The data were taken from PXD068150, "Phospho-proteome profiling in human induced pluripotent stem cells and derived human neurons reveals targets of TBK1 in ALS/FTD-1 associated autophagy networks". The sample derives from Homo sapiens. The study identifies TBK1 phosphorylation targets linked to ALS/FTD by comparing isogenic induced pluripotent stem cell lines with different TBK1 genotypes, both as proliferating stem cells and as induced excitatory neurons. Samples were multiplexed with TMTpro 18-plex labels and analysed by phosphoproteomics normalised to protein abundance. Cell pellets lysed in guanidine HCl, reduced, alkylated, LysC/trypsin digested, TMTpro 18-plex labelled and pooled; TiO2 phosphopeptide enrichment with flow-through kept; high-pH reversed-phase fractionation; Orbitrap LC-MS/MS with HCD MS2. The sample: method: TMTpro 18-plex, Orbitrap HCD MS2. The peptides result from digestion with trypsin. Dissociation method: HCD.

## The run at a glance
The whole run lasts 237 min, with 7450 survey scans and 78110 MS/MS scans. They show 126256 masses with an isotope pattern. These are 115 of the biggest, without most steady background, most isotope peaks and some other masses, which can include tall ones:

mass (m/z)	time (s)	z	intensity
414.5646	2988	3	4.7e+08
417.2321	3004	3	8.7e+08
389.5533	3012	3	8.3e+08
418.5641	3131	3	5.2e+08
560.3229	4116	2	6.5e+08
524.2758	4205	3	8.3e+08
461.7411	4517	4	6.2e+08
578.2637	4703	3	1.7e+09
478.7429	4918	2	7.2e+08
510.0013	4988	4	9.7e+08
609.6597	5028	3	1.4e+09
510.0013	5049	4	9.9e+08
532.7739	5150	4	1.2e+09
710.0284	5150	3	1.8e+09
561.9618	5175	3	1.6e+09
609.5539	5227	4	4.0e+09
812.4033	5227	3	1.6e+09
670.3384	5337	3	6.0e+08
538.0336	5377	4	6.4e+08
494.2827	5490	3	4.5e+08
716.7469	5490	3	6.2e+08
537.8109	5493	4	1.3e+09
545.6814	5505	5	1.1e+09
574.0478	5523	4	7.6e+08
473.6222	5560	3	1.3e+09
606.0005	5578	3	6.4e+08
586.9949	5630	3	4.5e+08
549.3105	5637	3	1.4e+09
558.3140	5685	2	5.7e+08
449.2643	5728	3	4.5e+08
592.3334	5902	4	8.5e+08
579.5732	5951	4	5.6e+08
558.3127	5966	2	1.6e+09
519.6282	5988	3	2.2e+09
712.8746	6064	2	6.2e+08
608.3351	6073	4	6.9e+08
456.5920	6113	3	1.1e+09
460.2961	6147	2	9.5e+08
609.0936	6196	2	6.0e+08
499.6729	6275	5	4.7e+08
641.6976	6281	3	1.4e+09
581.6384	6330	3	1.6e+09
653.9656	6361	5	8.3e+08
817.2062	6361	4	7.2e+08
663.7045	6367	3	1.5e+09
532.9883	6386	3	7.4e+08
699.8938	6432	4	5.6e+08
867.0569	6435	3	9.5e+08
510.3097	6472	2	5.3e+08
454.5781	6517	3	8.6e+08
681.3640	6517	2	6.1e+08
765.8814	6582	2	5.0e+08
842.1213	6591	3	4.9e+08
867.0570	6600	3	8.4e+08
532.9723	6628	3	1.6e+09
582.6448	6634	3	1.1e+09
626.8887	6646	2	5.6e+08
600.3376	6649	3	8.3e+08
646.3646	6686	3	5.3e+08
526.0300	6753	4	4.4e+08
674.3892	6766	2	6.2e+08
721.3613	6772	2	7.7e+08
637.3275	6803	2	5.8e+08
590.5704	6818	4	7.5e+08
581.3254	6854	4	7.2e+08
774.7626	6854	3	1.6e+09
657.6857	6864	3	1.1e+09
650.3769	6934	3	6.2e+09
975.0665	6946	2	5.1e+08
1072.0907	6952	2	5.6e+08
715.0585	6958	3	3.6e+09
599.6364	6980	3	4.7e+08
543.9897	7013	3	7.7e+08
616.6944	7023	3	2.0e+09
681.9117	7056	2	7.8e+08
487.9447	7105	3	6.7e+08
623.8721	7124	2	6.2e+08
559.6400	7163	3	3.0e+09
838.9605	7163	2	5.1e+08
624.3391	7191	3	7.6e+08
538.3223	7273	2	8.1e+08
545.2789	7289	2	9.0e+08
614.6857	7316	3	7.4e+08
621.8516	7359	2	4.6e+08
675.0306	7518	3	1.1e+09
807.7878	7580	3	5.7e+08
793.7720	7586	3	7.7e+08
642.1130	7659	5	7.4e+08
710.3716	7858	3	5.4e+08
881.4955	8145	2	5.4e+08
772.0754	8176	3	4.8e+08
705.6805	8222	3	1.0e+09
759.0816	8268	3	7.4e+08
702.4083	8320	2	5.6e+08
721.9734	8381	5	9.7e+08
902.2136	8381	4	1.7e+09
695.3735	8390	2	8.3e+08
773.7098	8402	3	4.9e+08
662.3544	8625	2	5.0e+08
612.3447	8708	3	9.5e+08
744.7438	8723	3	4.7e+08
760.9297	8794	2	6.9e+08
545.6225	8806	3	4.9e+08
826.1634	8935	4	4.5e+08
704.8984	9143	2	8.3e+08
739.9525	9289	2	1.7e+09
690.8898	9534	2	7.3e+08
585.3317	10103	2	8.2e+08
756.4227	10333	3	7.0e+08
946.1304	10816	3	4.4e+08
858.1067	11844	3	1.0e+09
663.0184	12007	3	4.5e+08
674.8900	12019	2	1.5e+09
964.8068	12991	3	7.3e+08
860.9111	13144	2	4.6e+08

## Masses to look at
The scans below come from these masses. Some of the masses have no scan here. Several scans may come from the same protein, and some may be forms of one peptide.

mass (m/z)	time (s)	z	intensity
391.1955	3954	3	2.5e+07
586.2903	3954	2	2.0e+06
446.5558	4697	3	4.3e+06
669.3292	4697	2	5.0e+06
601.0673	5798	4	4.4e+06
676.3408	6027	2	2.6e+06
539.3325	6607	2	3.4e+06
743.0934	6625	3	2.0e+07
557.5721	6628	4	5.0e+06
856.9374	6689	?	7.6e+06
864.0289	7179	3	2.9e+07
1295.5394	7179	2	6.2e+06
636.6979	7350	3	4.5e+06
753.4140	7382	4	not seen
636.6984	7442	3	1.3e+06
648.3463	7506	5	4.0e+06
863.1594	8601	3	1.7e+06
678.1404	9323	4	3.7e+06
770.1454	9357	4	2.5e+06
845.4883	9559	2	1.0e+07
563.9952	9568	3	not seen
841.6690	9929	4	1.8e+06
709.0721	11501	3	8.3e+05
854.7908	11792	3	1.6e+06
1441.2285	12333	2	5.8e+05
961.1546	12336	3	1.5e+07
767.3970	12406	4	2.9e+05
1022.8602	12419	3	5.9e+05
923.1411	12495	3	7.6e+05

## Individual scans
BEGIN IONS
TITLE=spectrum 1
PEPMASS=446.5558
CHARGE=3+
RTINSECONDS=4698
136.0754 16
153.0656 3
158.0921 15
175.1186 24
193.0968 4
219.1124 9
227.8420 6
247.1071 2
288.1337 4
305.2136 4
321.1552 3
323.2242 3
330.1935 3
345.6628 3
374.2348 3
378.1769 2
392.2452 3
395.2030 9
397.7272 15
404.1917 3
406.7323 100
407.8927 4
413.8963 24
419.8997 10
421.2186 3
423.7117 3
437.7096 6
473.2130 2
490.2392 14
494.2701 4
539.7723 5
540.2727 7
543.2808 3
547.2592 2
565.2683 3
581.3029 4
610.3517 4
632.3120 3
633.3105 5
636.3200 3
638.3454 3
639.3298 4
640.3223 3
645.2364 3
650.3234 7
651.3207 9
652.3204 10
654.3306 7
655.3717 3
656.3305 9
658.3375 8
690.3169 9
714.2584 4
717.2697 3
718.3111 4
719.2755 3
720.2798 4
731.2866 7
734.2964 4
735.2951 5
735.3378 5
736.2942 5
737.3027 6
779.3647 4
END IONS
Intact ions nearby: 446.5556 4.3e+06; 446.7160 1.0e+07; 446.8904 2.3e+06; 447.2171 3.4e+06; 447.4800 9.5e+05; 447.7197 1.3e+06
Peak identities: 175.1186: y1; 395.2030: y3; 494.2701: y4; 581.3029: y5; 158.0921: y1-NH3; 321.1552: y2-NH3; 378.1769: y3-NH3; 650.3234: y6-H3PO4; 731.2866: y6-NH3; 779.3647: y7-H3PO4; 330.1935: b3-H3PO4++; 413.8963: prec-H3PO4+++; 136.0754: imm. Y; 305.2136: cleaved tag
Assignment: (tmtpro)-RES(ph)SVGYR [0.98]
Source protein: Ras and Rab interactor 1 (RIN1, Q13671)

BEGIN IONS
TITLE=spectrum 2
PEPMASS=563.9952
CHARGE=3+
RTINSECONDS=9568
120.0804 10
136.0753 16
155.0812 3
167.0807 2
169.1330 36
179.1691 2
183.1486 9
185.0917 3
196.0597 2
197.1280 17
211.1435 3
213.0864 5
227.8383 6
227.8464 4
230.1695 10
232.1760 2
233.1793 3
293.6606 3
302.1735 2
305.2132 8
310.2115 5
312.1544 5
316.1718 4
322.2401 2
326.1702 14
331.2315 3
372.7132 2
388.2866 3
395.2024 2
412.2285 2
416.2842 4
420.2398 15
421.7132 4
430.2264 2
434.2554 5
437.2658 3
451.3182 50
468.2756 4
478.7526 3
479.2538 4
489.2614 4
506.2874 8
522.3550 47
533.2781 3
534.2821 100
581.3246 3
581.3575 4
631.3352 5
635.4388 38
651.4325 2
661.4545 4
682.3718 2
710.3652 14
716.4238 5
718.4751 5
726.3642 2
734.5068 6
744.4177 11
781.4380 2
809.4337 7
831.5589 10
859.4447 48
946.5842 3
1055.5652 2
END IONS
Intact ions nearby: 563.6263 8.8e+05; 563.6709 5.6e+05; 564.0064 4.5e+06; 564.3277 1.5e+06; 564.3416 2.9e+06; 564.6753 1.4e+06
Peak identities: 451.3182: y1; 661.4545: y3; 331.2315: y3++; 718.4751: y4; 434.2554: b1; 581.3246: b2; 710.3652: b3; 809.4337: b4; 682.3718: a3; 781.4380: a4; 120.0804: imm. F; 136.0753: imm. Y; 305.2132: cleaved tag
Assignment: (tmtpro)-EFEVYGPIK(tmtpro) [0.99]
Source protein: U1 small nuclear ribonucleoprotein 70 kDa (SNRNP70, P08621)
Looks chimeric with: (tmtpro)-DNPLDPVLAK(tmtpro), charge 3, m/z 564.01; its peaks: 522.3550: y2; 534.2821: b2; 631.3352: b3; 635.4388: y3; 734.5068: y4; 744.4177: b4; 831.5589: y5; 859.4447: b5; 946.5842: y6; 1055.5652: b7

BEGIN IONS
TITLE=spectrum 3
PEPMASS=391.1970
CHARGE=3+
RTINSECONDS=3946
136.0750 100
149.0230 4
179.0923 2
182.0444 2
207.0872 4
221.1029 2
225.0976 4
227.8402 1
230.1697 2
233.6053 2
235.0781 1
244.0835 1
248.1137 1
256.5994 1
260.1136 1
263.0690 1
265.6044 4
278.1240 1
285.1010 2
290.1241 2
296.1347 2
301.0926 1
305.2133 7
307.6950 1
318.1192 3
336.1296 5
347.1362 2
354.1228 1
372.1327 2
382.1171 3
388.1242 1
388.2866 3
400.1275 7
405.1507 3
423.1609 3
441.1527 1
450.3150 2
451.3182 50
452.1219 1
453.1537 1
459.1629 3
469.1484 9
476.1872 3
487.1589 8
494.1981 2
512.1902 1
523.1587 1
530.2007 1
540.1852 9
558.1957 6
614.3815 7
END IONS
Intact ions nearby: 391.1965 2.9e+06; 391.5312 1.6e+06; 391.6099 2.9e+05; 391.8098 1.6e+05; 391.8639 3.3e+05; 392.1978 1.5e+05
Peak identities: 451.3182: y1; 614.3815: y2; 307.6950: y2++; 263.0690: b2; 400.1275: b3; 487.1589: b4; 244.0835: b4++; 558.1957: b5; 336.1296: b3-CH4SO; 382.1171: b3-H2O; 423.1609: b4-CH4SO; 469.1484: b4-H2O; 494.1981: b5-CH4SO; 540.1852: b5-H2O; 372.1327: a3; 459.1629: a4; 530.2007: a5; 207.0872: int HS-H2O; 225.0976: int HS; 278.1240: int HSA-H2O; 285.1010: int M(ox)H; 296.1347: int HSA; 136.0750: imm. Y; 305.2133: cleaved tag
Assignment: DM(ox)HSAYK(tmtpro) [0.90]
Source protein: U1 small nuclear ribonucleoprotein 70 kDa (SNRNP70, P08621)

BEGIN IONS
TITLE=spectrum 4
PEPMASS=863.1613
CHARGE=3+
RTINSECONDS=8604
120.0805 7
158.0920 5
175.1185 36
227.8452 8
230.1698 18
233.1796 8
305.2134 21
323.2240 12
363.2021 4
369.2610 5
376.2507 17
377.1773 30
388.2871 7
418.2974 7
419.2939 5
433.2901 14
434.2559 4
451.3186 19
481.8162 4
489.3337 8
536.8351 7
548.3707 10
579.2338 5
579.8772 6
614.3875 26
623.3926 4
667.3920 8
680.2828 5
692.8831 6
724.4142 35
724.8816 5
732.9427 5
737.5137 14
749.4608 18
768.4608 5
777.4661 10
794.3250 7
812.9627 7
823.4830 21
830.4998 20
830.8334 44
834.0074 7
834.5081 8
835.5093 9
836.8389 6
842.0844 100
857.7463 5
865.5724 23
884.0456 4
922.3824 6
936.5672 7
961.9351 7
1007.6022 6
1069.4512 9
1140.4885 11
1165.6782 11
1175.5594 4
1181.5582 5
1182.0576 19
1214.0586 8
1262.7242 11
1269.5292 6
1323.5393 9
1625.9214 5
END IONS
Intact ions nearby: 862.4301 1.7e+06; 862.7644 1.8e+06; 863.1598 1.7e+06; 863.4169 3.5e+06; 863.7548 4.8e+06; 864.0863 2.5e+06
Peak identities: 451.3186: y1; 737.5137: b1; 369.2610: b1++; 865.5724: b2; 433.2901: b2++; 812.9627: y11-H3PO4++; 830.4998: prec-H3PO4+++; 305.2134: cleaved tag; 830.8334: prec-H3PO4+++ iso1
Assignment: (tmtpro)-K(tmtpro)QHRVLADLHYS(ph)K(tmtpro) [0.30] / (tmtpro)-K(tmtpro)QHRVLADLHY(ph)SK(tmtpro) [0.10] / none of these [0.60]
Same sequence; the site is what is uncertain.
Source protein: Erythroid differentiation-related factor 1 (EDRF1, Q3B7T1), if the peptide is right

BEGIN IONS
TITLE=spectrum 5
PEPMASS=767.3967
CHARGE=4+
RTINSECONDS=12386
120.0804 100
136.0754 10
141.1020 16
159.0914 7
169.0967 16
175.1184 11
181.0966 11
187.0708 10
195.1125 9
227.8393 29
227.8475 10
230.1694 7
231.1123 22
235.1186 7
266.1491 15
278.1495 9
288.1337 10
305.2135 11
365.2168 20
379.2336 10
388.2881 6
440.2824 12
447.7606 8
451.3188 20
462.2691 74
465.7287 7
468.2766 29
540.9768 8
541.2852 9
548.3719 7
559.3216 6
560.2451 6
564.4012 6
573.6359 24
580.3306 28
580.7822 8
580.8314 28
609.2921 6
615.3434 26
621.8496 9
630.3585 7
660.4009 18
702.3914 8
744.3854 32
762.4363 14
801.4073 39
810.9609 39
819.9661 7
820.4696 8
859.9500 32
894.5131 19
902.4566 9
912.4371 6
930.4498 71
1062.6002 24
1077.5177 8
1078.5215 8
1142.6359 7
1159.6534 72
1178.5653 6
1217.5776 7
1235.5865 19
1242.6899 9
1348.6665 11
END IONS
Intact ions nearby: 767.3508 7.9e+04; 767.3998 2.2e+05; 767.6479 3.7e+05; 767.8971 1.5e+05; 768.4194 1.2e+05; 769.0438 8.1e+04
Peak identities: 175.1184: y1; 660.4009: y6; 894.5131: y8; 447.7606: y8++; 1062.6002: y10; 1159.6534: y11; 580.3306: y11++; 541.2852: y15+++; 859.9500: y16++; 573.6359: y16+++; 468.2766: b1; 615.3434: b2; 744.3854: b3; 801.4073: b4; 930.4498: b5; 1077.5177: b6; 1178.5653: b7; 1235.5865: b8; 1348.6665: b9; 1142.6359: y11-NH3; 1242.6899: y12-H3PO4; 621.8496: y12-H3PO4++; 762.4363: y15-H3PO4++; 810.9609: y16-H3PO4++; 912.4371: b5-H2O; 1217.5776: b8-H2O; 440.2824: a1; 902.4566: a5; 141.1020: int PA-CO; 169.0967: int PA; 187.0708: int EG; 195.1125: int PP; 235.1186: int PH; 266.1491: int PPA; 365.2168: int GLPP; 379.2336: int LPPA; 560.2451: int PPALT(ph); 120.0804: imm. F; 136.0754: imm. Y; 305.2135: cleaved tag; 580.8314: y11++ iso1; 1078.5215: b6 iso1
Assignment: (tmtpro)-YFEGEFTGLPPALT(ph)PPAPHSLLTAR [0.99]
Source protein: Serine/threonine-protein kinase N3 (PKN3, Q6P5Z2)

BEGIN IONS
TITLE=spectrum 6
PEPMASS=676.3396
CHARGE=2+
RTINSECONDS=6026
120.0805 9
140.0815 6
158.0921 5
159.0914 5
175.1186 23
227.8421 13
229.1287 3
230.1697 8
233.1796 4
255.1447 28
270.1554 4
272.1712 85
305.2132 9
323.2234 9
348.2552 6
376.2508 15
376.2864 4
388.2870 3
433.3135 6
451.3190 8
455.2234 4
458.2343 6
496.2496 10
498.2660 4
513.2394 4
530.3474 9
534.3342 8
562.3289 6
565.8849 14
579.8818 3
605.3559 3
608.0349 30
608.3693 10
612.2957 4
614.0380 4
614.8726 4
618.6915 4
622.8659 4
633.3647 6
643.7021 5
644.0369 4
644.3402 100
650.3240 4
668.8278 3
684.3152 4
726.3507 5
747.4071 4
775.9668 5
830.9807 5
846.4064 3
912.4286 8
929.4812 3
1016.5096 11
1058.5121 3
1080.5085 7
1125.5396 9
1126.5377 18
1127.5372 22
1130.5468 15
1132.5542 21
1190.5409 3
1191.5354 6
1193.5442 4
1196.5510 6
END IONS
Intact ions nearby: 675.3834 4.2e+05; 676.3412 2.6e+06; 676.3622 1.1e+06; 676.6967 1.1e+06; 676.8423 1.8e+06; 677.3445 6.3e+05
Peak identities: 175.1186: y1; 272.1712: y2; 458.2343: y4; 376.2508: b1; 562.3289: b2; 633.3647: b3; 747.4071: b5; 1080.5085: b8; 158.0921: y1-NH3; 255.1447: y2-NH3; 726.3507: y8-CH4SO; 912.4286: y9-CH4SO; 1016.5096: b8-CH4SO; 348.2552: a1; 534.3342: a2; 644.3402: prec-CH4SO++; 159.0914: imm. W; 305.2132: cleaved tag
Assignment: (tmtpro)-AWAGGM(ox)GEPR [0.99]
Source protein: Probable N-acetyltransferase 14 (NAT14, Q8WUY8)

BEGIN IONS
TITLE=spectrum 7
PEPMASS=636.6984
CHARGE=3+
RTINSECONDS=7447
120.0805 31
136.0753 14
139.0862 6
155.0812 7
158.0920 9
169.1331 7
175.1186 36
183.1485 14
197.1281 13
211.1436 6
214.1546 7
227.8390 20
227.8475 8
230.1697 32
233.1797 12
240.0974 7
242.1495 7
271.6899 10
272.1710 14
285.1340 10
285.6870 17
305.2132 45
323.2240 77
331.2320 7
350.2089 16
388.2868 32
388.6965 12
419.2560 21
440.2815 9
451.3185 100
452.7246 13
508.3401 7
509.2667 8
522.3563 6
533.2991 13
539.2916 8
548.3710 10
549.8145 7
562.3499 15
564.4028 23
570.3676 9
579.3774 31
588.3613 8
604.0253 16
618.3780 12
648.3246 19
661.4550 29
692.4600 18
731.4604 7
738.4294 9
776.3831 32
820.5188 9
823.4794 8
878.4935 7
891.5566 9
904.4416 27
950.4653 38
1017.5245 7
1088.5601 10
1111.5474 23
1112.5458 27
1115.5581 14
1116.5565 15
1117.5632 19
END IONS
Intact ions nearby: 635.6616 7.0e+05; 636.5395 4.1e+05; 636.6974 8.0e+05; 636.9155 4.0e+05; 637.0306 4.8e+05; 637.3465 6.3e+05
Peak identities: 451.3185: y1; 579.3774: y2; 692.4600: y3; 820.5188: y4; 891.5566: y5; 419.2560: b1; 533.2991: b2; 648.3246: b3; 776.3831: b4; 904.4416: b5; 1017.5245: b6; 1088.5601: b7; 562.3499: y2-NH3; 305.2132: cleaved tag
Assignment: (tmtpro)-NNN(deam)QQLAQLQK(tmtpro) [0.95]
Source protein: Nck-associated protein 1 (NCKAP1, Q9Y2A7)

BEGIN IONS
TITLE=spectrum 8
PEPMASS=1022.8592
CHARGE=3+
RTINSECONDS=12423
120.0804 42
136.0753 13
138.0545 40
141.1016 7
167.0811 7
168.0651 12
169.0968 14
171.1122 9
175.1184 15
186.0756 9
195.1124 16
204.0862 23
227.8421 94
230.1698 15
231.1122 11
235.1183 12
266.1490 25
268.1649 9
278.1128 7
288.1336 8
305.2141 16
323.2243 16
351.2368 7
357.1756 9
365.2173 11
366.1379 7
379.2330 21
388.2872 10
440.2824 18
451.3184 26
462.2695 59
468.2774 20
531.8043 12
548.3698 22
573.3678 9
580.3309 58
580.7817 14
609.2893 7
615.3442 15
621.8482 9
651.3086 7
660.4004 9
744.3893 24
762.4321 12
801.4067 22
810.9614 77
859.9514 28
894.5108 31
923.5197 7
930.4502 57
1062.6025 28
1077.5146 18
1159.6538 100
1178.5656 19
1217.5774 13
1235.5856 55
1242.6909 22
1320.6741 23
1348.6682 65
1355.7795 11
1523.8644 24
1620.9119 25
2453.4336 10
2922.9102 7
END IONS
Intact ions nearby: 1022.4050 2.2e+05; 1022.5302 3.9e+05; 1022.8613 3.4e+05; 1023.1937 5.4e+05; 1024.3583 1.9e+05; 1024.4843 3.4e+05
Same neutral mass as scan 5, at another charge. The peaks in common include that scan's b9, y1, y6, y8, y10, y11, y11++ and y16++.
Peak identities: 175.1184: y1; 573.3678: y5; 660.4004: y6; 894.5108: y8; 1062.6025: y10; 531.8043: y10++; 1159.6538: y11; 580.3309: y11++; 859.9514: y16++; 468.2774: b1; 615.3442: b2; 744.3893: b3; 801.4067: b4; 930.4502: b5; 1077.5146: b6; 1178.5656: b7; 1235.5856: b8; 1348.6682: b9; 1242.6909: y12-H3PO4; 621.8482: y12-H3PO4++; 1355.7795: y13-H3PO4; 1523.8644: y15-H3PO4; 762.4321: y15-H3PO4++; 1620.9119: y16-H3PO4; 810.9614: y16-H3PO4++; 1217.5774: b8-H2O; 440.2824: a1; 1320.6741: a9; 141.1016: int PA-CO; 169.0968: int PA; 171.1122: int GL; 195.1124: int PP; 235.1183: int PH; 266.1490: int PPA; 268.1649: int GLP; 365.2173: int GLPP; 379.2330: int LPPA; 120.0804: imm. F; 136.0753: imm. Y; 305.2141: cleaved tag
Assignment: (tmtpro)-YFEGEFTGLPPALT(ph)PPAPHSLLTAR [0.99]
Source protein: Serine/threonine-protein kinase N3 (PKN3, Q6P5Z2)

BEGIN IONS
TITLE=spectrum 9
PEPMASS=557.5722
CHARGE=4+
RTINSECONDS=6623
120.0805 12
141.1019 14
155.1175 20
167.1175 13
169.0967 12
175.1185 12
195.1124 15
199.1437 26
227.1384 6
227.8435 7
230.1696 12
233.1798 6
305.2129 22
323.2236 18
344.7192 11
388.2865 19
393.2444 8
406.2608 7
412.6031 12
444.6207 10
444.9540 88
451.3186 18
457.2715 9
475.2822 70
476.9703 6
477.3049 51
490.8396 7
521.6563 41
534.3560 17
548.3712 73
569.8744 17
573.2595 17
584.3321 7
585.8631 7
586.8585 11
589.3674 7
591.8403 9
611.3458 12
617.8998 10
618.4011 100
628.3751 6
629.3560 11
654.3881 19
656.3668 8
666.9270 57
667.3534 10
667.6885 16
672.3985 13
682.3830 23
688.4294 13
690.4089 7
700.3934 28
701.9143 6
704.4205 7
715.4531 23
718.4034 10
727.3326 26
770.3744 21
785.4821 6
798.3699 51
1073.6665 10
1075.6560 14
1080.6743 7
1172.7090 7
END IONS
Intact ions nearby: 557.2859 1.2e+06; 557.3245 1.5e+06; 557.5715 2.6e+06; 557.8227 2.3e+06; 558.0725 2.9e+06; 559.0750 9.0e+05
Peak identities: 451.3186: y1; 548.3712: y2; 490.8396: y3++; 534.3560: y4++; 569.8744: y5++; 618.4011: y6++; 412.6031: y6+++; 666.9270: y7++; 444.9540: y7+++; 715.4531: y8++; 477.3049: y8+++; 406.2608: b1; 573.2595: b2; 727.3326: b4; 798.3699: b5; 475.2822: b2-H3PO4; 629.3560: b4-H3PO4; 700.3934: b5-H3PO4; 770.3744: a5; 141.1019: int AP-CO; 167.1175: int PP-CO; 169.0967: int AP; 195.1124: int PP; 688.4294: int PASK(tmtpro); 785.4821: int PPASK(tmtpro); 305.2129: cleaved tag
Assignment: (tmtpro)-TS(ph)PGAPPPASK(tmtpro)PK(tmtpro) [0.99]
Source protein: Iroquois-class homeodomain protein IRX-2 (IRX2, Q9BZI1)

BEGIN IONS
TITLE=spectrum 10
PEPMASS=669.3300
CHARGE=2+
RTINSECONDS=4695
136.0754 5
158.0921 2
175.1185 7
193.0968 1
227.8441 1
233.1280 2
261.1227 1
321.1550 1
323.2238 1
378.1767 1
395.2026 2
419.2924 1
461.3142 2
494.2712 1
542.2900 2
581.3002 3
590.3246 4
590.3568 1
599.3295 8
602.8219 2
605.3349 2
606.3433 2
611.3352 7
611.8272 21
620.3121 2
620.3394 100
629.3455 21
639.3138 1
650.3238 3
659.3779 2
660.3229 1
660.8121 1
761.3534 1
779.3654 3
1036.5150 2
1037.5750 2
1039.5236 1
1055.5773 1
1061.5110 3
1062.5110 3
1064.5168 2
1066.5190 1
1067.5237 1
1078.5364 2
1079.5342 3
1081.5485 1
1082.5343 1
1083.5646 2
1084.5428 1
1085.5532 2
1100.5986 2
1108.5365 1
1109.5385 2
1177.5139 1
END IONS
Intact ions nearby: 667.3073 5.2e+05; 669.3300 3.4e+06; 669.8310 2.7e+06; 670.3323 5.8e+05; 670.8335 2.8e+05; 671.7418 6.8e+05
The same neutral mass as scan 1, at another charge and at about the same time. Shared peaks include that scan's y1, y3, y4 and y5.
Peak identities: 175.1185: y1; 395.2026: y3; 494.2712: y4; 581.3002: y5; 461.3142: b1; 590.3568: b2; 158.0921: y1-NH3; 321.1550: y2-NH3; 378.1767: y3-NH3; 650.3238: y6-H3PO4; 779.3654: y7-H3PO4; 659.3779: b3-H3PO4; 620.3394: prec-H3PO4++; 660.3229: prec-H2O++; 660.8121: prec-NH3++; 136.0754: imm. Y
Assignment: (tmtpro)-RES(ph)SVGYR [0.95]
Source protein: Ras and Rab interactor 1 (RIN1, Q13671)

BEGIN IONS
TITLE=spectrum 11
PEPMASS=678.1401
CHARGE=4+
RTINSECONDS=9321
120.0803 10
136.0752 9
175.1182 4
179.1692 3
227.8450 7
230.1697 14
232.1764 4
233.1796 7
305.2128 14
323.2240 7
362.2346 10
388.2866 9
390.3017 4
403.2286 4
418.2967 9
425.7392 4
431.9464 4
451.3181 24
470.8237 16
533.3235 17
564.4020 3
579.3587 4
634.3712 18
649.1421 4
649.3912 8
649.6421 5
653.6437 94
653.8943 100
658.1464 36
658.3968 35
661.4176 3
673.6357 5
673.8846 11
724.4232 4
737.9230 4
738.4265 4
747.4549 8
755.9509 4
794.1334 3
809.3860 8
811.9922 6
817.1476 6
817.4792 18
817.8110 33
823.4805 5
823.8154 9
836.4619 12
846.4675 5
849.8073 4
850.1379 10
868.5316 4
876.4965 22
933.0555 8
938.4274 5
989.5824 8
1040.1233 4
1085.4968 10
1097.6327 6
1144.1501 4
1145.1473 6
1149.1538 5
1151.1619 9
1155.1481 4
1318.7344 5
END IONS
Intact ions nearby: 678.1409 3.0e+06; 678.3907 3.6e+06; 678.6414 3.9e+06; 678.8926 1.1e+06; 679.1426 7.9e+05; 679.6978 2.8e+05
Peak identities: 451.3181: y1; 470.8237: y3++; 418.2967: b1; 533.3235: b2; 634.3712: b3; 747.4549: b4; 876.4965: b5; 989.5824: b6; 1318.7344: b9; 737.9230: b10++; 811.9922: y9-H3PO4++; 868.5316: y10-H3PO4++; 933.0555: y11-H3PO4++; 1040.1233: y13-H3PO4++; 1097.6327: y14-H3PO4++; 836.4619: b12-H3PO4++; 390.3017: a1; 653.6437: prec-H3PO4++++; 673.6357: prec-H2O++++; 673.8846: prec-NH3++++; 305.2128: cleaved tag; 653.8943: prec-H3PO4++++ iso1; 738.4265: b10++ iso1
Assignment: (tmtpro)-IDTIEIITDRQS(ph)GK(tmtpro)K(tmtpro) [0.95]
Source protein: Heterogeneous nuclear ribonucleoproteins A2/B1 (HNRNPA2B1, P22626)

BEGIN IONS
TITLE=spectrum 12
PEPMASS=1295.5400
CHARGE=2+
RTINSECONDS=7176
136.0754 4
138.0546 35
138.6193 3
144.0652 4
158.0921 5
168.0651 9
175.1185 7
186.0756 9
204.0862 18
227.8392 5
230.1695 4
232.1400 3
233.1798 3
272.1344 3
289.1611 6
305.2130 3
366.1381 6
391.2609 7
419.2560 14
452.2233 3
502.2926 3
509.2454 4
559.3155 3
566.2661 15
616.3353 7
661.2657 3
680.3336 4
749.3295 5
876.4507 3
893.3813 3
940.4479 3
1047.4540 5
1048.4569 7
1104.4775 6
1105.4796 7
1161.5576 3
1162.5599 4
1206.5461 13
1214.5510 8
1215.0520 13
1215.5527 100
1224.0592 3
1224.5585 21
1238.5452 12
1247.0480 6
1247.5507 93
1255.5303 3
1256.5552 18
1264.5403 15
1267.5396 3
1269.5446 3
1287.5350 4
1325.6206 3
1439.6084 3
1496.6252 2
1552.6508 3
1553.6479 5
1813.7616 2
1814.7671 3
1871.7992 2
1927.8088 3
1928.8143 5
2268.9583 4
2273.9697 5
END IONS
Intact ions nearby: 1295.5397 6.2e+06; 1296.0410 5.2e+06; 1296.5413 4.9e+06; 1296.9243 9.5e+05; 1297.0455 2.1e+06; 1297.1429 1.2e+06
Peak identities: 175.1185: y1; 232.1400: y2; 289.1611: y3; 452.2233: y4; 509.2454: y5; 566.2661: y6; 419.2560: b1; 680.3336: b4; 940.4479: b6; 158.0921: y1-NH3; 272.1344: y3-NH3; 749.3295: y9-H3PO4; 893.3813: y11-H3PO4; 1047.4540: y13-H3PO4; 1104.4775: y14-H3PO4; 1267.5396: y15-H3PO4; 1552.6508: y19-H3PO4; 502.2926: b2-CH4SO; 559.3155: b3-CH4SO; 616.3353: b4-CH4SO; 876.4507: b6-CH4SO; 1161.5576: b10-CH4SO; 391.2609: a1; 136.0754: imm. Y; 305.2130: cleaved tag; 1048.4569: y13-H3PO4 iso1; 1105.4796: y14-H3PO4 iso1; 1162.5599: b10-CH4SO iso1; 1553.6479: y19-H3PO4 iso1
Assignment: (tmtpro)-NM(ox)GGPYGGGNYGPGGSGGS(ph)GGYGGR [0.90] / (tmtpro)-NM(ox)GGPYGGGNYGPGGS(ph)GGSGGYGGR [0.05]
Same sequence; the site is what is uncertain.
Source protein: Heterogeneous nuclear ribonucleoproteins A2/B1 (HNRNPA2B1, P22626)

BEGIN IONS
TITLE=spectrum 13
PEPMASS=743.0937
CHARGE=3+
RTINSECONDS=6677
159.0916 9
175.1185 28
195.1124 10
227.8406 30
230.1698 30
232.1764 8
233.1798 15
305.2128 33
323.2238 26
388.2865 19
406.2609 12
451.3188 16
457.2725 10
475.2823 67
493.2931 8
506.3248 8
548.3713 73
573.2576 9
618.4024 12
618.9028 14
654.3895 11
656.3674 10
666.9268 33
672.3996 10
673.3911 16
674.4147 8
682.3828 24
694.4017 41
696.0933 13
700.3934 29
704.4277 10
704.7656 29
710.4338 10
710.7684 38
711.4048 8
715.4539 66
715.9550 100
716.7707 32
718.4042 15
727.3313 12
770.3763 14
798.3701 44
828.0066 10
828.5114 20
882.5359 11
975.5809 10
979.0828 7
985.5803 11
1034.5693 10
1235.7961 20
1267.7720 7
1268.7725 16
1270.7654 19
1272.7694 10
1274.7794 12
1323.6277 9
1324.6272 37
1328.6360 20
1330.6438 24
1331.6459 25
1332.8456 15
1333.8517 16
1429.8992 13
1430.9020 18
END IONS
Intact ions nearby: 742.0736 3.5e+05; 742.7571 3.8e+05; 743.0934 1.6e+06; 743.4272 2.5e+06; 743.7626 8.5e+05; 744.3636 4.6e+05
Same neutral mass as scan 9, at another charge. Shared peaks include scan 9's b2, b4, b5, y1, y2, y6++, y7++ and y8++.
Peak identities: 451.3188: y1; 548.3713: y2; 1235.7961: y6; 618.4024: y6++; 1332.8456: y7; 666.9268: y7++; 1429.8992: y8; 715.4539: y8++; 828.0066: y11++; 406.2609: b1; 573.2576: b2; 727.3313: b4; 798.3701: b5; 475.2823: b2-H3PO4; 700.3934: b5-H3PO4; 770.3763: a5; 710.4338: prec-H3PO4+++; 882.5359: int PPPASK(tmtpro); 305.2128: cleaved tag; 618.9028: y6++ iso1; 715.9550: y8++ iso1; 1333.8517: y7 iso1; 1430.9020: y8 iso1
Assignment: (tmtpro)-TS(ph)PGAPPPASK(tmtpro)PK(tmtpro) [0.99]
Source protein: Iroquois-class homeodomain protein IRX-2 (IRX2, Q9BZI1)

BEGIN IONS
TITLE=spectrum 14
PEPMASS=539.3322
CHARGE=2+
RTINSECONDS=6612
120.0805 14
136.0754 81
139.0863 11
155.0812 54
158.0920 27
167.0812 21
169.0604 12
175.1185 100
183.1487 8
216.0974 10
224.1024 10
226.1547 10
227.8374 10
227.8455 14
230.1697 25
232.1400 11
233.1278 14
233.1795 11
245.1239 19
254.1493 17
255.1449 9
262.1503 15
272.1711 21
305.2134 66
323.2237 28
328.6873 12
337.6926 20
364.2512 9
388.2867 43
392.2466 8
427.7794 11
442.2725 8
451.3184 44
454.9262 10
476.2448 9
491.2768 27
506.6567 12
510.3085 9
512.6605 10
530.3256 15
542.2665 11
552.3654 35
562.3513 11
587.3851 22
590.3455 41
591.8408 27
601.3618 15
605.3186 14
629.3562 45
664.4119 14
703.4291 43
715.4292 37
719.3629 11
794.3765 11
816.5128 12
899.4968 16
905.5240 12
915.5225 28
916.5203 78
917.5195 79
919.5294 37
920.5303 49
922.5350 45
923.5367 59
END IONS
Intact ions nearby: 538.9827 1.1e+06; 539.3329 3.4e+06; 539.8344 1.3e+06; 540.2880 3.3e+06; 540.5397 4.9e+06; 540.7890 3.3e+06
Peak identities: 175.1185: y1; 262.1503: y2; 587.3851: y5; 491.2768: b2; 590.3455: b3; 703.4291: b4; 816.5128: b5; 158.0920: y1-NH3; 245.1239: y2-NH3; 562.3513: a3; 530.3256: prec-H2O++; 305.2134: cleaved tag
Assignment: (tmtpro)-GEVLISR [0.35] / (tmtpro)-GEVLLSR [0.35] / none of these [0.30]
Mass alone cannot separate the I and L versions.
Source protein: AP-2 complex subunit mu (AP2M1, Q96CW1) (or a close relative), if the peptide is right

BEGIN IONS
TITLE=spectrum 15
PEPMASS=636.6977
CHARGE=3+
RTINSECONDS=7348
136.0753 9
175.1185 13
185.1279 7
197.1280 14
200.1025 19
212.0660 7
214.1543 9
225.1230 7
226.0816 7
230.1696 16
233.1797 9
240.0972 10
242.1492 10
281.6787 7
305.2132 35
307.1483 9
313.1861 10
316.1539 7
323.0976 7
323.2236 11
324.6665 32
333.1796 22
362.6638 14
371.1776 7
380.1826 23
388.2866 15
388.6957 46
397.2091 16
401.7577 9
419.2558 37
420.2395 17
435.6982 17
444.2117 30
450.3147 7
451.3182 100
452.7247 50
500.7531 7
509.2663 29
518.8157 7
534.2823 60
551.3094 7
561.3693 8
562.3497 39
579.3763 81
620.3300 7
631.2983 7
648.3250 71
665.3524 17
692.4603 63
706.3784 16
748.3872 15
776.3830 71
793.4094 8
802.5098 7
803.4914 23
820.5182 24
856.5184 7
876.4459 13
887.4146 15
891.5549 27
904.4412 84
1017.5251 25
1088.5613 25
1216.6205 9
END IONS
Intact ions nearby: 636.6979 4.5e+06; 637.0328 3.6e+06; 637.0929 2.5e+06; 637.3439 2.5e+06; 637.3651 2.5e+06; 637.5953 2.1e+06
Same precursor as scan 7, but 2 min earlier. A modification may sit on another residue here, which would move the fragments between the two sites. Shared peaks include that scan's b5, b6, b7, y1, y2, y3, y4 and y5.
Peak identities: 451.3182: y1; 579.3763: y2; 692.4603: y3; 820.5182: y4; 891.5549: y5; 420.2395: b1; 534.2823: b2; 648.3250: b3; 776.3830: b4; 904.4412: b5; 1017.5251: b6; 1088.5613: b7; 1216.6205: b8; 561.3693: y2-H2O; 562.3497: y2-NH3; 281.6787: y2-NH3++; 802.5098: y4-H2O; 803.4914: y4-NH3; 631.2983: b3-NH3; 887.4146: b5-NH3; 620.3300: a3; 748.3872: a4; 876.4459: a5; 185.1279: int LA; 200.1025: int AQ; 214.1543: int QL-CO; 242.1492: int QL; 313.1861: int QLA; 305.2132: cleaved tag
Assignment: (tmtpro)-N(deam)NNQQLAQLQK(tmtpro) [0.60] / (tmtpro)-NN(deam)NQQLAQLQK(tmtpro) [0.35]
Same sequence; the site is what is uncertain.
Source protein: Nck-associated protein 1 (NCKAP1, Q9Y2A7)

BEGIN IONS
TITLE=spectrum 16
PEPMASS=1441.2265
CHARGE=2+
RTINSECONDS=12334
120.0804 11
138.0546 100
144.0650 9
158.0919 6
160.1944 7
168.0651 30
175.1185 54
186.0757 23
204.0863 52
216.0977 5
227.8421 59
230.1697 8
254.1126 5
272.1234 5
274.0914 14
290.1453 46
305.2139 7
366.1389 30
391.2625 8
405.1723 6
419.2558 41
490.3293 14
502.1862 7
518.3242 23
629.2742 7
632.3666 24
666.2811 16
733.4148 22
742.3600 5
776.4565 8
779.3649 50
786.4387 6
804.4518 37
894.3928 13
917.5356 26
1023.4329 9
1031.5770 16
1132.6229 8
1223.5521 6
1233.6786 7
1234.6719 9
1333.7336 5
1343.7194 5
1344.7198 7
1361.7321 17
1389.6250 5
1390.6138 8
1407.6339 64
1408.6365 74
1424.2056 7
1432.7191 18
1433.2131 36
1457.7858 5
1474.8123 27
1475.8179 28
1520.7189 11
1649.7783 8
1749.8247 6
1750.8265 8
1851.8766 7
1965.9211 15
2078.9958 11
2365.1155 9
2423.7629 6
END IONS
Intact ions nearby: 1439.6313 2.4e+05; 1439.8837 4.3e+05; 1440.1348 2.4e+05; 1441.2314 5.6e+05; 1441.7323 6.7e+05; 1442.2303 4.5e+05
Peak identities: 175.1185: y1; 290.1453: y2; 405.1723: y3; 666.2811: y5; 779.3649: y6; 894.3928: y7; 1023.4329: y8; 1223.5521: y10; 1407.6339: y12; 1520.7189: y13; 1749.8247: y15; 419.2558: b1; 518.3242: b2; 632.3666: b3; 733.4148: b4; 804.4518: b5; 917.5356: b6; 1031.5770: b7; 1132.6229: b8; 1233.6786: b9; 1361.7321: b10; 1474.8123: b11; 158.0919: y1-NH3; 502.1862: y4-NH3; 1389.6250: y12-H2O; 1390.6138: y12-NH3; 786.4387: b5-H2O; 1343.7194: b10-H2O; 1457.7858: b11-NH3; 391.2625: a1; 490.3293: a2; 776.4565: a5; 1333.7336: a10; 1432.7191: prec-NH3++; 216.0977: int NT; 254.1126: int PSS-H2O; 272.1234: int PSS; 629.2742: int PSSIED; 120.0804: imm. F; 305.2139: cleaved tag; 1234.6719: b9 iso1; 1344.7198: b10-H2O iso1; 1408.6365: y12 iso1; 1433.2131: prec-NH3++ iso1; 1475.8179: b11 iso1; 1750.8265: y15 iso1
Assignment: (tmtpro)-NVNTALNTTQIPSSIEDIFNDDR [0.99]
Source protein: NEDD8-activating enzyme E1 regulatory subunit (NAE1, Q13564)

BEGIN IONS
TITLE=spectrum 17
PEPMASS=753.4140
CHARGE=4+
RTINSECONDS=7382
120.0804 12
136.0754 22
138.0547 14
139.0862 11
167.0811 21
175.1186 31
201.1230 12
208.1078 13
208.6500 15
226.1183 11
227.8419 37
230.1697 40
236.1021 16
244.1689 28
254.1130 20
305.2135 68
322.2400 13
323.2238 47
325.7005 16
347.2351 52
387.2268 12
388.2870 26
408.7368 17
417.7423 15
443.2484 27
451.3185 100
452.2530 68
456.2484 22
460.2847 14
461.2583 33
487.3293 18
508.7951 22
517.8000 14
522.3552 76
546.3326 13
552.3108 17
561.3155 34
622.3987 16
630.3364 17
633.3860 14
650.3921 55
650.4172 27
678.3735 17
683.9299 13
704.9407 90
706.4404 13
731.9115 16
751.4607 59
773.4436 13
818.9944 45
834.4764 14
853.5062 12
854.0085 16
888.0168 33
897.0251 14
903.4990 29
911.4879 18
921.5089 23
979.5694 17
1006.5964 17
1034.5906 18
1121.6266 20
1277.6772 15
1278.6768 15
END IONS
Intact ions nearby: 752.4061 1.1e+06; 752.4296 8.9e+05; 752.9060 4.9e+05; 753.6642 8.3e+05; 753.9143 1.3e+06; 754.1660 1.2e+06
Peak identities: nothing assigned
Assignment: no peptide assigned

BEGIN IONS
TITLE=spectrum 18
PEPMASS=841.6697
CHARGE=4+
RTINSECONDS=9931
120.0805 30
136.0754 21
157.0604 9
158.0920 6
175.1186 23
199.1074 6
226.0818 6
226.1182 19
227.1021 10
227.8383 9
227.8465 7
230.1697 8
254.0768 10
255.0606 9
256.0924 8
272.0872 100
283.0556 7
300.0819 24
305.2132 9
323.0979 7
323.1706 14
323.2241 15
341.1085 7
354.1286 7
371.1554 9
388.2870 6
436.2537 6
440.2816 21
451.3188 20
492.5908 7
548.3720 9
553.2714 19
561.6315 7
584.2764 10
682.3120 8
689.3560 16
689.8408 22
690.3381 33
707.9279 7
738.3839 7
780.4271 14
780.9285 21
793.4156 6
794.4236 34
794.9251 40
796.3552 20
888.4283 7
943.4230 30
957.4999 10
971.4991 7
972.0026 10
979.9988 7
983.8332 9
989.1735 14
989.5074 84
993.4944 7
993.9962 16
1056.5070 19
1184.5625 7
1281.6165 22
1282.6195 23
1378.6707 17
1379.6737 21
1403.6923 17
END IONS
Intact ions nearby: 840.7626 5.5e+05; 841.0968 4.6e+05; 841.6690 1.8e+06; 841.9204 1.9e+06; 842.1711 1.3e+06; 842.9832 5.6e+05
Peak identities: nothing assigned
Assignment: no reliable match

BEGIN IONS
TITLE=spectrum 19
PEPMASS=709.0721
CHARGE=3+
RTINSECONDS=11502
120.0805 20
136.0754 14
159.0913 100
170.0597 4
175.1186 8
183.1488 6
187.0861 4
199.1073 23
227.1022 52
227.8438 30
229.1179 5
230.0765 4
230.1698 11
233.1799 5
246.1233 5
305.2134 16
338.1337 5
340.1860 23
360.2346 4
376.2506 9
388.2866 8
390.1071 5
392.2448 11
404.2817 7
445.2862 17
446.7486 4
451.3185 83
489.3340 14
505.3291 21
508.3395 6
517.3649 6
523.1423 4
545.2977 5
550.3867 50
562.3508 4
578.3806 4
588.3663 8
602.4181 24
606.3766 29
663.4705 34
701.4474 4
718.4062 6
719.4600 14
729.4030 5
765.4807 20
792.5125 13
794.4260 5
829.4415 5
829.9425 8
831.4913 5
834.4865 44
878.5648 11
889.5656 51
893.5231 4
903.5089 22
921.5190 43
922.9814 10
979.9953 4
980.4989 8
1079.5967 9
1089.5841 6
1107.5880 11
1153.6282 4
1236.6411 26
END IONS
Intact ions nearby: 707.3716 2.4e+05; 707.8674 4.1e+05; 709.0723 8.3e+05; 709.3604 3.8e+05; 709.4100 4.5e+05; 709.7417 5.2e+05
Peak identities: 451.3185: y1; 550.3867: y2; 663.4705: y3; 792.5125: y4; 889.5656: y5; 445.2862: y5++; 392.2448: b1; 505.3291: b2; 606.3766: b3; 719.4600: b4; 834.4865: b5; 921.5190: b6; 1107.5880: b7; 1236.6411: b8; 588.3663: b3-H2O; 701.4474: b4-H2O; 903.5089: b6-H2O; 1089.5841: b7-H2O; 578.3806: a3; 893.5231: a6; 1079.5967: a7; 199.1073: int EP-CO; 227.1022: int EP; 229.1179: int LD; 340.1860: int PEL; 159.0913: imm. W; 305.2134: cleaved tag
Assignment: (tmtpro)-SLTLDSWEPELVK(tmtpro) [0.99]
Source protein: Arf-GAP with coiled-coil, ANK repeat and PH domain-containing protein 1 (ACAP1, Q15027)

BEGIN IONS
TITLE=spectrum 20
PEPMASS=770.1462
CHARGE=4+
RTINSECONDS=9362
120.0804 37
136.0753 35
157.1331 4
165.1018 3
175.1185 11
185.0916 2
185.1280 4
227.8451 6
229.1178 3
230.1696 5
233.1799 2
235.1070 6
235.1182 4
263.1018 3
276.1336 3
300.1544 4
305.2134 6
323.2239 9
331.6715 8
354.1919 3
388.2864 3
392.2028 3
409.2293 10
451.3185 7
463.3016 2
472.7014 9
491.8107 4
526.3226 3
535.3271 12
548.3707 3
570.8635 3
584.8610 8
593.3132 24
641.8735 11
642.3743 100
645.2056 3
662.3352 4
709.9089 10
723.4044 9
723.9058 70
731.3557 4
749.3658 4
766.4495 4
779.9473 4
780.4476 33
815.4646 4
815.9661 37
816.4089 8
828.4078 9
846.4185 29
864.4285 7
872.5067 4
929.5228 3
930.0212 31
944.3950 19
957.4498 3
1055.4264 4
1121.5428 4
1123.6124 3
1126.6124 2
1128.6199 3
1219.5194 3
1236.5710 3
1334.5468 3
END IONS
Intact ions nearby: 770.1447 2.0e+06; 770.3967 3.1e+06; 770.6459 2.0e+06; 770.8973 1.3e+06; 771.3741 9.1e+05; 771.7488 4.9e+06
Peak identities: 175.1185: y1; 409.2293: y3; 593.3132: y5; 944.3950: y8; 472.7014: y8++; 1219.5194: y10; 1334.5468: y11; 463.3016: b3++; 491.8107: b4++; 535.3271: b5++; 584.8610: b6++; 642.3743: b7++; 723.9058: b8++; 780.4476: b9++; 815.9661: b10++; 872.5067: b11++; 930.0212: b12++; 392.2028: y3-NH3; 662.3352: y6-H3PO4; 331.6715: y6-H3PO4++; 749.3658: y7-H3PO4; 846.4185: y8-H3PO4; 1055.4264: y9-NH3; 1121.5428: y10-H3PO4; 1236.5710: y11-H3PO4; 526.3226: b5-H2O++; 157.1331: int LA-CO; 185.0916: int PS; 185.1280: int LA; 229.1178: int LD; 235.1070: int DF-CO; 235.1182: int PH; 263.1018: int DF; 276.1336: int FQ; 300.1544: int ALD; 120.0804: imm. F; 136.0753: imm. Y; 305.2134: cleaved tag
Assignment: (tmtpro)-K(tmtpro)STGSVDYLALDFQPSS(ph)PSPHR [0.98]
Source protein: GRB2-associated-binding protein 2 (GAB2, Q9UQC2)

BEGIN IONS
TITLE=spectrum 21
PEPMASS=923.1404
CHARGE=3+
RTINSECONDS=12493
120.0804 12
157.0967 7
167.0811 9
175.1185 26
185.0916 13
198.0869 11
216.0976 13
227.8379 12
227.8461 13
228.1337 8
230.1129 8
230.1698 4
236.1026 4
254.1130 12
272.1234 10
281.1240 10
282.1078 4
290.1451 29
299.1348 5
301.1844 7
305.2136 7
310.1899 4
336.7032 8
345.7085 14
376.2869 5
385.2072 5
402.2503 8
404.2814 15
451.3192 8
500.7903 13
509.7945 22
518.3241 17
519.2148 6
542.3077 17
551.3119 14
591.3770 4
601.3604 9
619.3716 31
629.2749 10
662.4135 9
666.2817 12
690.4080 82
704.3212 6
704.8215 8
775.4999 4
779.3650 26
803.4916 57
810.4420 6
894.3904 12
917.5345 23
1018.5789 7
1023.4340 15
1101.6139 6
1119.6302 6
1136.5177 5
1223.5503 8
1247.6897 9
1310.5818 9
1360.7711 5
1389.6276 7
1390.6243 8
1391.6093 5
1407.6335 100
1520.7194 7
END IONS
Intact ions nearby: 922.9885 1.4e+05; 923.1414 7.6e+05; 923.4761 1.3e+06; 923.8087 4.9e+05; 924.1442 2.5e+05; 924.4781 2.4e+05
Compared with scan 16, this peptide measures about 114.04 Da lighter. The peaks in common include scan 16's y2, y5, y6, y7, y8, y10, y12 and y13. Moved by the same mass: that scan's b2 to 404.2814 (b1 here), b3 to 518.3241 (b2 here), b4 to 619.3716 (b3 here), b5 to 690.4080 (b4 here), b6 to 803.4916 (b5 here).
Peak identities: 175.1185: y1; 290.1451: y2; 519.2148: y4; 666.2817: y5; 779.3650: y6; 894.3904: y7; 1023.4340: y8; 1136.5177: y9; 1223.5503: y10; 1310.5818: y11; 1407.6335: y12; 704.3212: y12++; 1520.7194: y13; 404.2814: b1; 518.3241: b2; 619.3716: b3; 690.4080: b4; 803.4916: b5; 917.5345: b6; 1018.5789: b7; 1119.6302: b8; 1247.6897: b9; 1360.7711: b10; 1389.6276: y12-H2O; 601.3604: b3-H2O; 1101.6139: b8-H2O; 376.2869: a1; 591.3770: a3; 662.4135: a4; 775.4999: a5; 157.0967: int PS-CO; 167.0811: int PS-H2O; 185.0916: int PS; 198.0869: int NT-H2O; 216.0976: int NT; 228.1337: int LN; 230.1129: int TQ; 254.1130: int PSS-H2O; 272.1234: int PSS; 385.2072: int IPSS; 629.2749: int PSSIED; 120.0804: imm. F; 305.2136: cleaved tag; 704.8215: y12++ iso1; 1390.6243: y12-H2O iso1
Assignment: (tmtpro)-VNTALNTTQIPSSIEDIFNDDR [0.99]
Source protein: NEDD8-activating enzyme E1 regulatory subunit (NAE1, Q13564)

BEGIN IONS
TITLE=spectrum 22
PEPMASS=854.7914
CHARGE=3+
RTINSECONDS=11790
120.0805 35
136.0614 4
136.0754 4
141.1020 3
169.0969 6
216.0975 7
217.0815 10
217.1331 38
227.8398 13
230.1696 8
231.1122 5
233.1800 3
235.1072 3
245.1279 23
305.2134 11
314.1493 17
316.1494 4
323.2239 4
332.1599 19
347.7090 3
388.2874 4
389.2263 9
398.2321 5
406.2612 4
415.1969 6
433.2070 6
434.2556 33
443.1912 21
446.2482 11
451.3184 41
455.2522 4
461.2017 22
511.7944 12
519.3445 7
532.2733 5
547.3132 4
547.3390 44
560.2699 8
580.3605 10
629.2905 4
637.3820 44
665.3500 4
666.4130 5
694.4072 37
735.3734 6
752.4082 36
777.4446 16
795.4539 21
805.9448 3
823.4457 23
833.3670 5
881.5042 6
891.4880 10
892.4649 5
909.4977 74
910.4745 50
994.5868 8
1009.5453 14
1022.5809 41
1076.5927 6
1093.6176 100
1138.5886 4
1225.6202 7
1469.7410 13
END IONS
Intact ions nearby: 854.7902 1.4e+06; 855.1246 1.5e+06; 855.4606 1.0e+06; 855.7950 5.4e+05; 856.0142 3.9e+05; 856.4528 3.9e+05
Peak identities: 451.3184: y1; 580.3605: y2; 637.3820: y3; 752.4082: y4; 823.4457: y5; 910.4745: y6; 1009.5453: y7; 1138.5886: y8; 1225.6202: y9; 1469.7410: y11; 735.3734: y11++; 434.2556: b1; 547.3390: b2; 694.4072: b3; 795.4539: b4; 909.4977: b5; 1022.5809: b6; 1093.6176: b7; 777.4446: b4-H2O; 891.4880: b5-H2O; 892.4649: b5-NH3; 1076.5927: b7-NH3; 406.2612: a1; 519.3445: a2; 666.4130: a3; 881.5042: a5; 994.5868: a6; 141.1020: int AP-CO; 169.0969: int AP; 216.0975: int TN; 217.0815: int SE; 217.1331: int PF-CO; 235.1072: int FS; 245.1279: int PF; 314.1493: int PFS-H2O; 316.1494: int SEV; 332.1599: int PFS; 461.2017: int PFSE; 560.2699: int PFSEV; 120.0805: imm. F; 305.2134: cleaved tag
Assignment: (tmtpro)-EIFTNLAPFSEVSADGEK(tmtpro) [0.99]
Source protein: DENN domain-containing protein 10 (DENND10, Q8TCE6) (or a close relative)

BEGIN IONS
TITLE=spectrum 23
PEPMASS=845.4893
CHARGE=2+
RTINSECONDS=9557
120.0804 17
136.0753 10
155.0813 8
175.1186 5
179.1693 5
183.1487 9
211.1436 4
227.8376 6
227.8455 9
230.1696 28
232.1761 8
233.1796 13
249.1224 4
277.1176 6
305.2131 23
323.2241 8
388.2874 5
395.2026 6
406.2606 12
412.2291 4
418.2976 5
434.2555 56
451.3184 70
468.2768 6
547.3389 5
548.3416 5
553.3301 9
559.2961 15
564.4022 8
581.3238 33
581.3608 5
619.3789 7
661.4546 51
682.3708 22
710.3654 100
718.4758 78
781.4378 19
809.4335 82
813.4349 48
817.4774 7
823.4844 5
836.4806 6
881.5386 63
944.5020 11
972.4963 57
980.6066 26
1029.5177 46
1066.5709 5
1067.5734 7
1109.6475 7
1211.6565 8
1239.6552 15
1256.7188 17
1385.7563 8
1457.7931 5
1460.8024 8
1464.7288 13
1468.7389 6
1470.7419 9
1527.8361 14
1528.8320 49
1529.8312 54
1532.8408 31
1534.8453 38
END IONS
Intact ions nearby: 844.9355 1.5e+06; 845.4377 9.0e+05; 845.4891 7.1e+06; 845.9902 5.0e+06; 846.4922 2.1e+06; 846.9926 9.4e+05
Same neutral mass as scan 2, in a different charge state and at about the same time. The peaks in common include scan 2's b1, b2, b3, b4, y1, y3 and y4.
Peak identities: 451.3184: y1; 564.4022: y2; 661.4546: y3; 718.4758: y4; 881.5386: y5; 980.6066: y6; 1109.6475: y7; 1256.7188: y8; 434.2555: b1; 581.3238: b2; 710.3654: b3; 809.4335: b4; 972.4963: b5; 1029.5177: b6; 1239.6552: b8; 406.2606: a1; 553.3301: a2; 682.3708: a3; 781.4378: a4; 944.5020: a5; 1211.6565: a8; 836.4806: prec-H2O++; 155.0813: int GP; 183.1487: int PI-CO; 211.1436: int PI; 249.1224: int FE-CO; 277.1176: int FE; 120.0804: imm. F; 136.0753: imm. Y; 305.2131: cleaved tag
Assignment: (tmtpro)-EFEVYGPIK(tmtpro) [0.99]
Source protein: U1 small nuclear ribonucleoprotein 70 kDa (SNRNP70, P08621)

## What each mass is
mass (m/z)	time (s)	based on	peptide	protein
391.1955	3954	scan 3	DM(ox)HSAYK(tmtpro)	SNRNP70
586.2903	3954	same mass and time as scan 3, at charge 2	DM(ox)HSAYK(tmtpro)	SNRNP70
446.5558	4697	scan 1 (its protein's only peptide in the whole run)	(tmtpro)-RES(ph)SVGYR	RIN1 (rests on one peptide)
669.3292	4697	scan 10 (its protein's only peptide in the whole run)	(tmtpro)-RES(ph)SVGYR	RIN1 (rests on one peptide)
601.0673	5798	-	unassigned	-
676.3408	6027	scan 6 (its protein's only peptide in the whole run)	(tmtpro)-AWAGGM(ox)GEPR	NAT14 (rests on one peptide)
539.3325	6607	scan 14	(tmtpro)-GEVLISR (only a guess)	AP2M1 (or a close relative), if the peptide is right
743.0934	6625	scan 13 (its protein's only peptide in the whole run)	(tmtpro)-TS(ph)PGAPPPASK(tmtpro)PK(tmtpro)	IRX2 (rests on one peptide)
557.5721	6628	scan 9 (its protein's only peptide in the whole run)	(tmtpro)-TS(ph)PGAPPPASK(tmtpro)PK(tmtpro)	IRX2 (rests on one peptide)
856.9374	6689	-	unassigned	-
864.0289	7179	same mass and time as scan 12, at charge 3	(tmtpro)-NM(ox)GGPYGGGNYGPGGSGGS(ph)GGYGGR (site uncertain)	HNRNPA2B1
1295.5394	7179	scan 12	(tmtpro)-NM(ox)GGPYGGGNYGPGGSGGS(ph)GGYGGR (site uncertain)	HNRNPA2B1
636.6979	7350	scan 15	(tmtpro)-N(deam)NNQQLAQLQK(tmtpro) (site uncertain)	NCKAP1
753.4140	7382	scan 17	unassigned	-
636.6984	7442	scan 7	(tmtpro)-NNN(deam)QQLAQLQK(tmtpro)	NCKAP1
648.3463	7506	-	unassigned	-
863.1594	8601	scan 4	(tmtpro)-K(tmtpro)QHRVLADLHYS(ph)K(tmtpro) (only a guess)	EDRF1, if the peptide is right
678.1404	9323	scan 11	(tmtpro)-IDTIEIITDRQS(ph)GK(tmtpro)K(tmtpro)	HNRNPA2B1
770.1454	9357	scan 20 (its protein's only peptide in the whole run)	(tmtpro)-K(tmtpro)STGSVDYLALDFQPSS(ph)PSPHR	GAB2 (rests on one peptide)
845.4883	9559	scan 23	(tmtpro)-EFEVYGPIK(tmtpro)	SNRNP70
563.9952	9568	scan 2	(tmtpro)-EFEVYGPIK(tmtpro)	SNRNP70
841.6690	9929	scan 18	unassigned	-
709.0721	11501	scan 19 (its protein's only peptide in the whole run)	(tmtpro)-SLTLDSWEPELVK(tmtpro)	ACAP1 (rests on one peptide)
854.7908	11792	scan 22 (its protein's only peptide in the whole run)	(tmtpro)-EIFTNLAPFSEVSADGEK(tmtpro)	DENND10 (or a close relative) (rests on one peptide)
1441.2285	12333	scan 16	(tmtpro)-NVNTALNTTQIPSSIEDIFNDDR	NAE1
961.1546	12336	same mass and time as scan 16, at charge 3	(tmtpro)-NVNTALNTTQIPSSIEDIFNDDR	NAE1
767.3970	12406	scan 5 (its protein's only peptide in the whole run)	(tmtpro)-YFEGEFTGLPPALT(ph)PPAPHSLLTAR	PKN3 (rests on one peptide)
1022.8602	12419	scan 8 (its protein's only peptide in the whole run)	(tmtpro)-YFEGEFTGLPPALT(ph)PPAPHSLLTAR	PKN3 (rests on one peptide)
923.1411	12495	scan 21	(tmtpro)-VNTALNTTQIPSSIEDIFNDDR	NAE1

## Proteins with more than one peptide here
- Scans 2, 3 and 23: 2 peptides of U1 small nuclear ribonucleoprotein 70 kDa (SNRNP70, P08621). These scans cover residues 122-130 and 156-162 of its 437 residues.
- Scans 11 and 12: 2 peptides of Heterogeneous nuclear ribonucleoproteins A2/B1 (HNRNPA2B1, P22626). These scans cover residues 138-152 and 326-350 of its 353 residues.
- Scans 16 and 21: 2 peptides of NEDD8-activating enzyme E1 regulatory subunit (NAE1, Q13564). These scans cover residues 271-293 of its 534 residues.